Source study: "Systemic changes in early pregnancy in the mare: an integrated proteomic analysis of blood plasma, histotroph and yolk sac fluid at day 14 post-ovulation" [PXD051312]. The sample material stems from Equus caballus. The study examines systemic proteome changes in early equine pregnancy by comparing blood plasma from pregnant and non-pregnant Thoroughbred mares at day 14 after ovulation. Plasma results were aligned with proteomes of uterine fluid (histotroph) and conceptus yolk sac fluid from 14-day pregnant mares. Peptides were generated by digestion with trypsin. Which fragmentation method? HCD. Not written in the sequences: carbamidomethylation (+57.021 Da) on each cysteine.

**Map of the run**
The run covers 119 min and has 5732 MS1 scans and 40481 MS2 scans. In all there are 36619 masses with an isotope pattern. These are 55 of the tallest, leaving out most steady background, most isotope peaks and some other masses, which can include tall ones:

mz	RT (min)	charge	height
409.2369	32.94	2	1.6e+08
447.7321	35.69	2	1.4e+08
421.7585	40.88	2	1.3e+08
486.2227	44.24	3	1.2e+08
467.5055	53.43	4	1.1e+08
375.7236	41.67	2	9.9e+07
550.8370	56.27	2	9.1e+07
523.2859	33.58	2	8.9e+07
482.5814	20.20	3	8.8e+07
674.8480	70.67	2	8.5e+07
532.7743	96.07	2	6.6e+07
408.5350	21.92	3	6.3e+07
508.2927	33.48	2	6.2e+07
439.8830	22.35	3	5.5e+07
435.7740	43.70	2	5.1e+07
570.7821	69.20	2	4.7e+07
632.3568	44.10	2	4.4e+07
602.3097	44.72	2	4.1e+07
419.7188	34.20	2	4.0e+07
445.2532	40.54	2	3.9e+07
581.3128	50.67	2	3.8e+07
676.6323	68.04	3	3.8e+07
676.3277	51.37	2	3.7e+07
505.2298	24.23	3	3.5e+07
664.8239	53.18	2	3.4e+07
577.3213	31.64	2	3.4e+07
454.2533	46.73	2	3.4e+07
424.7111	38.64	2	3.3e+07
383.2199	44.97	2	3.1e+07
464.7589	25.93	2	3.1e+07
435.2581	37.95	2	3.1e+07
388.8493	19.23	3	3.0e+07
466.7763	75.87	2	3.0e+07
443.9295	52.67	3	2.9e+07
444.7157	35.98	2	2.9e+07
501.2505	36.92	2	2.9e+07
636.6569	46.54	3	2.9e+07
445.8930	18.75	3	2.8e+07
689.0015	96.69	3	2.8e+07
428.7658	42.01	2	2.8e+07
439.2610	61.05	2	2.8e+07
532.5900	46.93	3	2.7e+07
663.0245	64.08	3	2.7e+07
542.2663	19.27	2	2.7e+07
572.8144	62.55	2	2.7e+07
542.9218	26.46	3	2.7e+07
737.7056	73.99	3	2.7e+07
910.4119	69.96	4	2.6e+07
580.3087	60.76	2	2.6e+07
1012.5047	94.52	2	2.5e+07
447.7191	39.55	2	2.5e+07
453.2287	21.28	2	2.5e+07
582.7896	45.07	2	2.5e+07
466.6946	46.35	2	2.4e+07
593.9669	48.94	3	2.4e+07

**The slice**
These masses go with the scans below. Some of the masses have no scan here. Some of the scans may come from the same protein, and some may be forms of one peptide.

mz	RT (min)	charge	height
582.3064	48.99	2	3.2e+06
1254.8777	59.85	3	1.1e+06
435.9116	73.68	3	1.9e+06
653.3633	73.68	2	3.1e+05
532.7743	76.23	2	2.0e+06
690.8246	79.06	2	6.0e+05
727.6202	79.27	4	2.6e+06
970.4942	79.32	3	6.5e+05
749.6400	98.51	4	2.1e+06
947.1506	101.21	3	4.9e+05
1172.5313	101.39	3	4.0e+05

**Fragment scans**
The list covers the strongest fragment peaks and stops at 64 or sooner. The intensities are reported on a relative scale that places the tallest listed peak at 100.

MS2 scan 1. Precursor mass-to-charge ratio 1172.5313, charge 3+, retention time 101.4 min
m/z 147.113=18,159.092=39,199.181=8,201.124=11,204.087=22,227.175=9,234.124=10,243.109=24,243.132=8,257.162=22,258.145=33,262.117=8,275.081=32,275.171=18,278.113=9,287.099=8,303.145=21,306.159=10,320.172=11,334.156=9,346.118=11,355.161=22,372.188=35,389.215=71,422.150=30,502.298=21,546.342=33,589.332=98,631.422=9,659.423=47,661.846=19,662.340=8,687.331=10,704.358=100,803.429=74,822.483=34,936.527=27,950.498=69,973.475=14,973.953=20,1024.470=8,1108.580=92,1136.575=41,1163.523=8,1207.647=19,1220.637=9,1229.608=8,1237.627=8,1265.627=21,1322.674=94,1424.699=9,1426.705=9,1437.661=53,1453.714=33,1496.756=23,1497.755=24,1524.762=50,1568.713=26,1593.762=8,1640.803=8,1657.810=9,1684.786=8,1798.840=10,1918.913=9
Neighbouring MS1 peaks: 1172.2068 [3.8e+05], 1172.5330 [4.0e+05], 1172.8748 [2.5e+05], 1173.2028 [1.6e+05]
What each peak is: y1 at 147.113 | immonium W at 159.092 | int. IL-CO at 199.181 | int. SL at 201.124 | int. IL at 227.175 | int. NQ at 243.109 | y2-H2O at 257.162 | y2-NH3 at 258.145 | y2 at 275.171 | int. YN at 278.113 | int. NGD at 287.099 | b2-NH3 at 303.145 | int. WF-CO at 306.159 | b2 at 320.172 | int. WF at 334.156 | y3-NH3 at 372.188 | y3 at 389.215 | y4 at 502.298 | b4 at 546.342 | y5 at 589.332 | b5 at 659.423 | b11^2 at 661.846 | y6-NH3 at 687.331 | y6 at 704.358 | y7 at 803.429 | b6 at 822.483 | b7 at 936.527 | y8 at 950.498 | b16^2 at 973.953 | b9 at 1108.580 | y9 at 1136.575 | b10 at 1207.647 | y10 at 1265.627 | b11 at 1322.674 | y12 at 1437.661 | b12 at 1453.714 | a13 at 1496.756 | a13 13C at 1497.755 | b13 at 1524.762 | y13 at 1568.713 | b14 at 1684.786
Best candidate: YRILLYNGDVDMACN(deam)FMGDEWFVDSLNQK picked at isotope +1 (0.85)

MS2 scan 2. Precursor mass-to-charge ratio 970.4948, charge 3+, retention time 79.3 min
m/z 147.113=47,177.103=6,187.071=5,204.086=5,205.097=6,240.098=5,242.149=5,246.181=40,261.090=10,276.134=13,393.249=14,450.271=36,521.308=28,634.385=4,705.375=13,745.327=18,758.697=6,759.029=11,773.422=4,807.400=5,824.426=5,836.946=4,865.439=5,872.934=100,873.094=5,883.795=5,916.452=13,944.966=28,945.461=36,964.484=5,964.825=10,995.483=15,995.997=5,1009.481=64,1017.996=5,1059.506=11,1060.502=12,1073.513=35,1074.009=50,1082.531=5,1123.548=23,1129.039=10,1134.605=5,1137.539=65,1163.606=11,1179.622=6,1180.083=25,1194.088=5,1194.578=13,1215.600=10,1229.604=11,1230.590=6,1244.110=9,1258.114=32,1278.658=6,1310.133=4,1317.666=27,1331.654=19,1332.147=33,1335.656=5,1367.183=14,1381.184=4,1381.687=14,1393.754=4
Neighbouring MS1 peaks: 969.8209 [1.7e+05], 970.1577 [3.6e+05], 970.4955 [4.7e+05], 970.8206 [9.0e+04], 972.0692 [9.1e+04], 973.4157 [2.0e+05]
What each peak is: y1 at 147.113 | int. GF-CO at 177.103 | int. GE at 187.071 | int. GF at 205.097 | int. QI at 242.149 | y2 at 246.181 | b2 at 261.090 | int. AGF at 276.134 | y3 at 393.249 | y4 at 450.271 | y5 at 521.308 | y6 at 634.385 | b11^2 at 705.375 | b14^2 at 872.934 | b15^2 at 916.452 | b16^2 at 944.966 | b16^2 13C at 945.461 | b17^2 at 1009.481 | b18^2 at 1073.513 | b18^2 13C at 1074.009 | b19-NH3^2 at 1129.039 | b19^2 at 1137.539 | y11 at 1163.606 | b9-NH3 at 1179.622 | b20^2 at 1194.088 | b21^2 at 1229.604 | b22^2 at 1258.114 | b23^2 at 1331.654 | b23^2 13C at 1332.147 | y13 at 1335.656 | b24^2 at 1381.184 | b24^2 13C at 1381.687
Best candidate: MEVQRRPWLVNYGDSGEQQIAGFVK picked at isotope +2 (0.99)

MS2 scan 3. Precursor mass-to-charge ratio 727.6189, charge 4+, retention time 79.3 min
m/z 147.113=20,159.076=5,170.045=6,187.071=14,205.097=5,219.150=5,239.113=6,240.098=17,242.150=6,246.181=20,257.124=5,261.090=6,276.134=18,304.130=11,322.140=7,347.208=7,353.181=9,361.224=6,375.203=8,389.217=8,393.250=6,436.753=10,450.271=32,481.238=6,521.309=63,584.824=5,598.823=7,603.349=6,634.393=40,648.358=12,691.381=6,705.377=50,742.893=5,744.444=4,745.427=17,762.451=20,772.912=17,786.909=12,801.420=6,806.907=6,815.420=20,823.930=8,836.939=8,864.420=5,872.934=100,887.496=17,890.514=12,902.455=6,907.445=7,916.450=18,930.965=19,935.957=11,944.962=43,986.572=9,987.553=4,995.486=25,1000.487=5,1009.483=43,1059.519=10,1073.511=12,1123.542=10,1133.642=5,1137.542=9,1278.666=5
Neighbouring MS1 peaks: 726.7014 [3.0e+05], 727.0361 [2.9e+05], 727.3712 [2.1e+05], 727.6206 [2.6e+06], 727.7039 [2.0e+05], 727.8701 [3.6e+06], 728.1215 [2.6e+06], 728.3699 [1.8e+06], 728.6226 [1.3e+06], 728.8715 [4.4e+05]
What each peak is: y1 at 147.113 | int. GE-CO at 159.076 | int. GE at 187.071 | int. GF at 205.097 | int. QI at 242.150 | y2 at 246.181 | int. QQ at 257.124 | b2 at 261.090 | int. AGF at 276.134 | int. AGFV at 375.203 | y3 at 393.250 | y4 at 450.271 | y5 at 521.309 | b9^2 at 598.823 | y6 at 634.393 | b10^2 at 648.358 | b11^2 at 705.377 | y7-NH3 at 745.427 | y7 at 762.451 | b12^2 at 786.909 | b13-NH3^2 at 806.907 | b13^2 at 815.420 | b14-NH3^2 at 864.420 | b14^2 at 872.934 | y8 at 890.514 | b15-H2O^2 at 907.445 | b15^2 at 916.450 | b16-H2O^2 at 935.957 | b16^2 at 944.962 | b17^2 at 1009.483 | b18^2 at 1073.511 | b19^2 at 1137.542
Best candidate: MEVQRRPWLVNYGDSGEQQIAGFVK (0.99)
Another precursor seems to contribute: SSFFVNGLTLGGQK (2+), giving b3 at 322.140 | y4 at 389.217 | y6 at 603.349 | y9 at 887.496

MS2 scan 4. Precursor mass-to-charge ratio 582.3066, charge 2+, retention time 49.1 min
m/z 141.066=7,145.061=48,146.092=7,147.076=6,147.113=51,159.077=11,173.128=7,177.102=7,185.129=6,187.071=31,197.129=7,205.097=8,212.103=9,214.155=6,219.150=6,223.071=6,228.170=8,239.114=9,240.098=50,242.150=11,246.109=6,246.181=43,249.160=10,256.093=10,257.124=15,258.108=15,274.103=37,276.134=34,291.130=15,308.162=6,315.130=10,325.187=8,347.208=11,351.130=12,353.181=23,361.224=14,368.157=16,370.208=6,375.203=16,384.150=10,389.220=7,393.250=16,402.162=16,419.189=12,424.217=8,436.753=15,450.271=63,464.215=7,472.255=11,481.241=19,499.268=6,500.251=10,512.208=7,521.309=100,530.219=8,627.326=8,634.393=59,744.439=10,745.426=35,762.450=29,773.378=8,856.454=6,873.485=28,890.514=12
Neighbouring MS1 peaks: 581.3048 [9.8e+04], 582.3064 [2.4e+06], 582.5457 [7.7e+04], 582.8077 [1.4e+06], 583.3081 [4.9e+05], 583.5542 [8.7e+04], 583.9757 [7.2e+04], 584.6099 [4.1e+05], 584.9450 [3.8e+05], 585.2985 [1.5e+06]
Compared with scan 3, the neutral mass is about 1743.85 Da lighter. Recurring here: that scan's y1, y2, y3, y4, y5, y6, y7 and y8.
What each peak is: b2 at 145.061 | y1 at 147.113 | int. GE-CO at 159.077 | int. GF-CO at 177.102 | int. IA at 185.129 | int. GE at 187.071 | int. GF at 205.097 | int. QI-CO at 214.155 | y2-H2O at 228.170 | int. EQ-H2O at 240.098 | int. QI at 242.150 | a3 at 246.109 | y2 at 246.181 | b3-H2O at 256.093 | int. QQ at 257.124 | int. EQ at 258.108 | b3 at 274.103 | int. AGF at 276.134 | int. GEQ at 315.130 | int. QQI at 370.208 | int. AGFV at 375.203 | b4-H2O at 384.150 | int. IAGF at 389.220 | y3 at 393.250 | b4 at 402.162 | y4 at 450.271 | b5-H2O at 512.208 | y5 at 521.309 | b5 at 530.219 | y6 at 634.393 | y7-NH3 at 745.426 | y7 at 762.450 | y8-NH3 at 873.485 | y8 at 890.514
Best candidate: SGEQQIAGFVK (0.99)

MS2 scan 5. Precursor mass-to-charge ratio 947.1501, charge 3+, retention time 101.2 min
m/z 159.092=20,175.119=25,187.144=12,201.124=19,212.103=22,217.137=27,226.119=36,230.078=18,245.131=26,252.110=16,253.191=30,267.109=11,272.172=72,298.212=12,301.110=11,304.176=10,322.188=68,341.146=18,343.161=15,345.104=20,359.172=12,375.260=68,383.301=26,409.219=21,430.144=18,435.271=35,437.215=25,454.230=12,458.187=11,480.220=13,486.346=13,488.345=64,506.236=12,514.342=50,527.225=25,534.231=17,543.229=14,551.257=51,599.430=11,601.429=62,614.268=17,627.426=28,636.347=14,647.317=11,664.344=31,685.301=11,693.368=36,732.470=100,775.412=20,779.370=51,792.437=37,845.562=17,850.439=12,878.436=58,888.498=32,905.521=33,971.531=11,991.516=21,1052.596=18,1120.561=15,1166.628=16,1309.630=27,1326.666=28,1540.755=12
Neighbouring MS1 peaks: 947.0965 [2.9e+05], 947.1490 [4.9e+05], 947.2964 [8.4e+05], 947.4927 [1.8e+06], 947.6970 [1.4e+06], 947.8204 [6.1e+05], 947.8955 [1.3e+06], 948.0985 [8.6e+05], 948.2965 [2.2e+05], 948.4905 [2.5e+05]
What each peak is: immonium W at 159.092 | y1 at 175.119 | b3-H2O at 304.176 | b3 at 322.188 | int. PDQ at 341.146 | b4 at 435.271 | int. IPDQ at 454.230 | int. PQWD at 527.225 | y5 at 693.368 | b7 at 775.412 | y6 at 792.437 | b8 at 888.498 | y7 at 905.521 | y8 at 1052.596 | y9 at 1166.628 | y10-NH3 at 1309.630 | y10 at 1326.666 | y12 at 1540.755
Best candidate: ALHIPDQLPQWDVCNFLVNLQYR (0.99)

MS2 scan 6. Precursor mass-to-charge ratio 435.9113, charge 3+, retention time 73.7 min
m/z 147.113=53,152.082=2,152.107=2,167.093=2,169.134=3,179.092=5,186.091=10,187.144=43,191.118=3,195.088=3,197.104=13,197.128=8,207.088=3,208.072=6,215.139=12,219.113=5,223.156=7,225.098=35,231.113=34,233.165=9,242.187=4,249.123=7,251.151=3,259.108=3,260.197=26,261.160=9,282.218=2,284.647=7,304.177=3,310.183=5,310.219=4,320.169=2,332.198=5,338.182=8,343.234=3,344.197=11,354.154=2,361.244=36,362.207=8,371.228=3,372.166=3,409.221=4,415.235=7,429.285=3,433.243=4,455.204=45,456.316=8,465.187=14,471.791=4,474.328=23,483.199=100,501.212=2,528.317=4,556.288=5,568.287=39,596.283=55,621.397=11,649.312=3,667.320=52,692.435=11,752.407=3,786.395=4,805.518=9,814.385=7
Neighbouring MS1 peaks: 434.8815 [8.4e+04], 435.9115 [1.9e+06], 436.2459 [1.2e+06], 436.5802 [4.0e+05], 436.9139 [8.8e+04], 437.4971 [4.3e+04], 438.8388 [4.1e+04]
What each peak is: y1 at 147.113 | int. LT-CO at 187.144 | int. AF-CO at 191.118 | int. SH-CO at 197.104 | int. LT-H2O at 197.128 | int. SH-H2O at 207.088 | int. LT at 215.139 | int. AF at 219.113 | int. HI-CO at 223.156 | int. SH at 225.098 | int. FL-CO at 233.165 | y2-H2O at 242.187 | a2 at 249.123 | int. HI at 251.151 | b2-H2O at 259.108 | y2 at 260.197 | int. FL at 261.160 | int. SHI-H2O at 320.169 | int. IAF at 332.198 | int. SHI at 338.182 | y3-H2O at 343.234 | int. FLT-H2O at 344.197 | int. FSH-H2O at 354.154 | y3 at 361.244 | int. FLT at 362.207 | int. FSH at 372.166 | int. SHIA at 409.221 | int. AFLT at 433.243 | y4-H2O at 456.316 | y8^2 at 471.791 | y4 at 474.328 | b4-H2O at 483.199 | b4 at 501.212 | b5-H2O at 596.283 | y5 at 621.397 | b6-H2O at 667.320 | y6 at 692.435 | y7 at 805.518 | b7-H2O at 814.385
Best candidate: EFSHIAFLTIK (0.99)

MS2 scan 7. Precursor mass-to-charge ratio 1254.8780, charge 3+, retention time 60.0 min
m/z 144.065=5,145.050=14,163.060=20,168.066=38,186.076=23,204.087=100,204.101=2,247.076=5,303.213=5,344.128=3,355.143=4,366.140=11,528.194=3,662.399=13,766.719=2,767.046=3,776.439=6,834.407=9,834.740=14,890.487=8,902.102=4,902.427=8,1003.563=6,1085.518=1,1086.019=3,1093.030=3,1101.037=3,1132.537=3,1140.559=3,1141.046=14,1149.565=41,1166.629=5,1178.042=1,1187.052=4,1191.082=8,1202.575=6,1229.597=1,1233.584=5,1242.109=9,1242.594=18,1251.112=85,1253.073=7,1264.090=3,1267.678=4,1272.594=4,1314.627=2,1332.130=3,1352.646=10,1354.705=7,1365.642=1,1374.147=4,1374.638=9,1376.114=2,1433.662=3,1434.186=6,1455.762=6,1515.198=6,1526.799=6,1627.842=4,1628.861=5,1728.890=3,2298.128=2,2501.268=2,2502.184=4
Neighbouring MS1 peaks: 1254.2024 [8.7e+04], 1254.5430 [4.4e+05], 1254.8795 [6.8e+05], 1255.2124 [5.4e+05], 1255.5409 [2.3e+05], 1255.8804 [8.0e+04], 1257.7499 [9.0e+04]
What each peak is: HexNAc fragment at 144.065 | HexNAc-2H2O at 168.066 | HexNAc-H2O at 186.076 | HexNAc at 204.087 | b2 at 247.076 | y2 at 303.213 | b3 at 344.128 | int. PPC at 355.143 | HexHexNAc at 366.140 | Hex2HexNAc at 528.194 | y5 at 662.399 | y6 at 776.439 | y7 at 890.487 | y8 at 1003.563 | y19^2 at 1101.037 | y20-H2O^2 at 1140.559 | y20-NH3^2 at 1141.046 | y20^2 at 1149.565 | y9 at 1166.629 | y10 at 1267.678 | Y0^2 at 1272.594 | y11 at 1354.705 | Y1^2 at 1374.147 | Y1^2 13C at 1374.638 | y12 at 1455.762 | y13 at 1526.799 | y14 at 1627.842 | y15 at 1728.890 | y20 at 2298.128
Best candidate: MDPPCTN(HexNAc2Hex5)TTATSTYLNNPYVRK picked at isotope +2 (0.90)

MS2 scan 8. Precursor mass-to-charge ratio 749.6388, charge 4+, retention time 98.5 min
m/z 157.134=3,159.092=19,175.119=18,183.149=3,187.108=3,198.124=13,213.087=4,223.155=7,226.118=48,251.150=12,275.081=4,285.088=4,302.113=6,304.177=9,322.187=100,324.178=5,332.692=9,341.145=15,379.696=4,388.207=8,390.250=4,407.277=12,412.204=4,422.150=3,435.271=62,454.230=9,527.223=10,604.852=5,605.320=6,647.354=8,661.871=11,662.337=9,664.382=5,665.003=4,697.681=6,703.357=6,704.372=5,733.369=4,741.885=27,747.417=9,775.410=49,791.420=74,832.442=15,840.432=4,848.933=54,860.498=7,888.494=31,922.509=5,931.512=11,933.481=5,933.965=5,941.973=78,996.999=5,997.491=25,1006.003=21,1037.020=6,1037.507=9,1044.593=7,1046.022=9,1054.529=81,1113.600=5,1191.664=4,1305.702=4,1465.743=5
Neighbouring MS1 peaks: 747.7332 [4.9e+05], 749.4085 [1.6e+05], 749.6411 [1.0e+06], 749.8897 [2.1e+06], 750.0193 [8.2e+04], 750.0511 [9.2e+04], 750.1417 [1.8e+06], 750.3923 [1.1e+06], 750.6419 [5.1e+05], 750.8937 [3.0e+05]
Compared with scan 5, this peptide measures about 156.10 Da heavier. Recurring here: that scan's b3, b4, b7, b8 and y1.
What each peak is: a2 at 157.134 | immonium W at 159.092 | y1 at 175.119 | int. PQ-CO at 198.124 | int. PD at 213.087 | int. LH-CO at 223.155 | int. PQ at 226.118 | int. LH at 251.150 | int. CN at 275.081 | int. WD at 302.113 | b3-H2O at 304.177 | b3 at 322.187 | b6^2 at 324.178 | int. PDQ at 341.145 | b7-NH3^2 at 379.696 | b7^2 at 388.207 | a4 at 407.277 | int. CNF at 422.150 | b4 at 435.271 | int. IPDQ at 454.230 | int. PQWD at 527.223 | y9^2 at 604.852 | y4-NH3 at 605.320 | b6 at 647.354 | y10^2 at 661.871 | y16^3 at 703.357 | y11-NH3^2 at 733.369 | y11^2 at 741.885 | a7 at 747.417 | b7 at 775.410 | y12^2 at 791.420 | y6-NH3 at 832.442 | y13^2 at 848.933 | a8 at 860.498 | b8 at 888.494 | y7-NH3 at 931.512 | y14^2 at 941.973 | y15-H2O^2 at 996.999 | y15-NH3^2 at 997.491 | y15^2 at 1006.003 | y8-NH3 at 1044.593 | y16-NH3^2 at 1046.022 | y16^2 at 1054.529 | b10 at 1113.600 | y9-NH3 at 1191.664 | y10-NH3 at 1305.702 | y11-NH3 at 1465.743
Best candidate: ALHIPDQLPQWDVCNFLVNLQYRR (0.99)

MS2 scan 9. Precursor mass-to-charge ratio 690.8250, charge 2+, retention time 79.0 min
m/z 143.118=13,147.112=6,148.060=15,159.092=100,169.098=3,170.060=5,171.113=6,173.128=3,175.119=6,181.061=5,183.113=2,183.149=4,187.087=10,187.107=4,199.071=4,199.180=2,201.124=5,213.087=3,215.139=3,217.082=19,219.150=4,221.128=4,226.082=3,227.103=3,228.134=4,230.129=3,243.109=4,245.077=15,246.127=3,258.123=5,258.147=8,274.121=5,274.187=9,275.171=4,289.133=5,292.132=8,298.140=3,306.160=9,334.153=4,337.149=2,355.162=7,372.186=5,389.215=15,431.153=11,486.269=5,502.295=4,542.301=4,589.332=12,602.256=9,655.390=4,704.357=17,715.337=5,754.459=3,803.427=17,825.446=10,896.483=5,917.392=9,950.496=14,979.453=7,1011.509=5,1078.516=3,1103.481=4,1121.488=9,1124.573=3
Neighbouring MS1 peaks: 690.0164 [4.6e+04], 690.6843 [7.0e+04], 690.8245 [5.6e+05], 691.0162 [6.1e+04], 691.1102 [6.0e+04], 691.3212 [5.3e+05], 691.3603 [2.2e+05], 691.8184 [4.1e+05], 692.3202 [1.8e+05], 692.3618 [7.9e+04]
What each peak is: y1 at 147.112 | immonium W at 159.092 | int. SL-CO at 173.128 | int. SL-H2O at 183.113 | int. SL at 201.124 | a2 at 217.082 | int. LN at 228.134 | int. NQ at 243.109 | b2 at 245.077 | y2-NH3 at 258.147 | y2 at 275.171 | int. WF-CO at 306.160 | int. WF at 334.153 | y3-NH3 at 372.186 | y3 at 389.215 | b3 at 431.153 | y4 at 502.295 | y5 at 589.332 | y6 at 704.357 | y7 at 803.427 | y8 at 950.496
Best candidate: DEWFVDSLNQK (0.99)

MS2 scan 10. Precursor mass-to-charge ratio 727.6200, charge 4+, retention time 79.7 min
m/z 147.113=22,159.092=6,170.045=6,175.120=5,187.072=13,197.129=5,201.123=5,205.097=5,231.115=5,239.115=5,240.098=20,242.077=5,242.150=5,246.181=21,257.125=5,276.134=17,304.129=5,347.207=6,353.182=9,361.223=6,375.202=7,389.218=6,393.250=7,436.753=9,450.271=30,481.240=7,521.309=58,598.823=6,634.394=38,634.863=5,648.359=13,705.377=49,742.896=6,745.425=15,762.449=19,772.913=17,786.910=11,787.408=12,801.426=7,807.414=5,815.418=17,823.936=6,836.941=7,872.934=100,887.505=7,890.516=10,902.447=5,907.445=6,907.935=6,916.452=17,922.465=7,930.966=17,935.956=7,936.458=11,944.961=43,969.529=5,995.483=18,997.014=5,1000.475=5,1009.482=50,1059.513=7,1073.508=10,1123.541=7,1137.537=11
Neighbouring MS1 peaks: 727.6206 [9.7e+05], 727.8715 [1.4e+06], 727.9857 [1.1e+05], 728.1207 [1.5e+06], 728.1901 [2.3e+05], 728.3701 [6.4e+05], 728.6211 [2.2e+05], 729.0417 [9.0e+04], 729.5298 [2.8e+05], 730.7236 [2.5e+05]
The same precursor as scan 3 and at about the same time. The peaks in common include that scan's y1, y2, y3, y4, y5, y6, y7 and y8.
What each peak is: y1 at 147.113 | immonium W at 159.092 | int. GE at 187.072 | y3^2 at 197.129 | int. GF at 205.097 | int. QI at 242.150 | y2 at 246.181 | int. QQ at 257.125 | int. AGF at 276.134 | int. AGFV at 375.202 | int. IAGF at 389.218 | y3 at 393.250 | y4 at 450.271 | y5 at 521.309 | b9^2 at 598.823 | y6 at 634.394 | b10^2 at 648.359 | b11^2 at 705.377 | y7-NH3 at 745.425 | y7 at 762.449 | b12^2 at 786.910 | b12^2 13C at 787.408 | y21^3 at 807.414 | b13^2 at 815.418 | b14^2 at 872.934 | y8 at 890.516 | b15-H2O^2 at 907.445 | b15-NH3^2 at 907.935 | b15^2 at 916.452 | b16-H2O^2 at 935.956 | b16-H2O^2 13C at 936.458 | b16^2 at 944.961 | b17-H2O^2 at 1000.475 | b17^2 at 1009.482 | b18^2 at 1073.508 | b19^2 at 1137.537
Best candidate: MEVQRRPWLVNYGDSGEQQIAGFVK (0.99)

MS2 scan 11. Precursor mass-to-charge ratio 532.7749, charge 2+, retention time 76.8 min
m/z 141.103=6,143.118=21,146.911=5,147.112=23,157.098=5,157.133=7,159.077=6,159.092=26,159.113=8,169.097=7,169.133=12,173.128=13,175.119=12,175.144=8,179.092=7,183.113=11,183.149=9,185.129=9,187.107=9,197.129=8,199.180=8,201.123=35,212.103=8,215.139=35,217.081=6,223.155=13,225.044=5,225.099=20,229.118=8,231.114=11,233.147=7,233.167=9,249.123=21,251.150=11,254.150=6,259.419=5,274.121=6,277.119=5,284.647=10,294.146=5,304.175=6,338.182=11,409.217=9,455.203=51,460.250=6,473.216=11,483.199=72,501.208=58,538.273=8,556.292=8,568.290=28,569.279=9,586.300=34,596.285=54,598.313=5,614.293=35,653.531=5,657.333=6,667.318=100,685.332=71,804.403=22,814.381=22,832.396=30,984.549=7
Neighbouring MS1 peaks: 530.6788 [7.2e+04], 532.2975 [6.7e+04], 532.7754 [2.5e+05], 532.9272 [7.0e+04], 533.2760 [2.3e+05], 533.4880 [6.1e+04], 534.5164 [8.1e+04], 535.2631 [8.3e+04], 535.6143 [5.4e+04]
What each peak is: int. IA-CO at 157.133 | int. IA at 185.129 | y2-H2O at 215.139 | int. HI-CO at 223.155 | int. SH at 225.099 | y2 at 233.147 | a2 at 249.123 | int. HI at 251.150 | b2 at 277.119 | int. SHI at 338.182 | int. SHIA at 409.217 | a4 at 473.216 | b4-H2O at 483.199 | b4 at 501.208 | a5 at 586.300 | b5-H2O at 596.285 | b5 at 614.293 | a6 at 657.333 | b6-H2O at 667.318 | b6 at 685.332 | a7 at 804.403 | b7-H2O at 814.381 | b7 at 832.396
Best candidate: EFSHIAFLT (0.99)

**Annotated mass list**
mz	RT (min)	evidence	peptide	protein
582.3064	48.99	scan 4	SGEQQIAGFVK	CTSA
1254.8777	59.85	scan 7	MDPPCTN(HexNAc2Hex5)TTATSTYLNNPYVRK picked at isotope +2	CTSA
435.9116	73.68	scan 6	EFSHIAFLTIK	CTSA
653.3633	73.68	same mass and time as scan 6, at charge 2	EFSHIAFLTIK	CTSA
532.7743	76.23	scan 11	EFSHIAFLT	CTSA
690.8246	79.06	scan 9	DEWFVDSLNQK	CTSA
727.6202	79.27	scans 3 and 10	MEVQRRPWLVNYGDSGEQQIAGFVK	CTSA
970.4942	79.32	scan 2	MEVQRRPWLVNYGDSGEQQIAGFVK picked at isotope +2	CTSA
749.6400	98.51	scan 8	ALHIPDQLPQWDVCNFLVNLQYRR	CTSA
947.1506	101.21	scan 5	ALHIPDQLPQWDVCNFLVNLQYR	CTSA
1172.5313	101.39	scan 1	YRILLYNGDVDMACN(deam)FMGDEWFVDSLNQK picked at isotope +1	CTSA

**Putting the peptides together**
- Scans 1, 2, 3, 4, 5, 6, 7, 8, 9, 10 and 11: 9 peptides of Carboxypeptidase (CTSA, F6QJ78). These scans cover residues 382-427 and 445-509 of its 536 residues.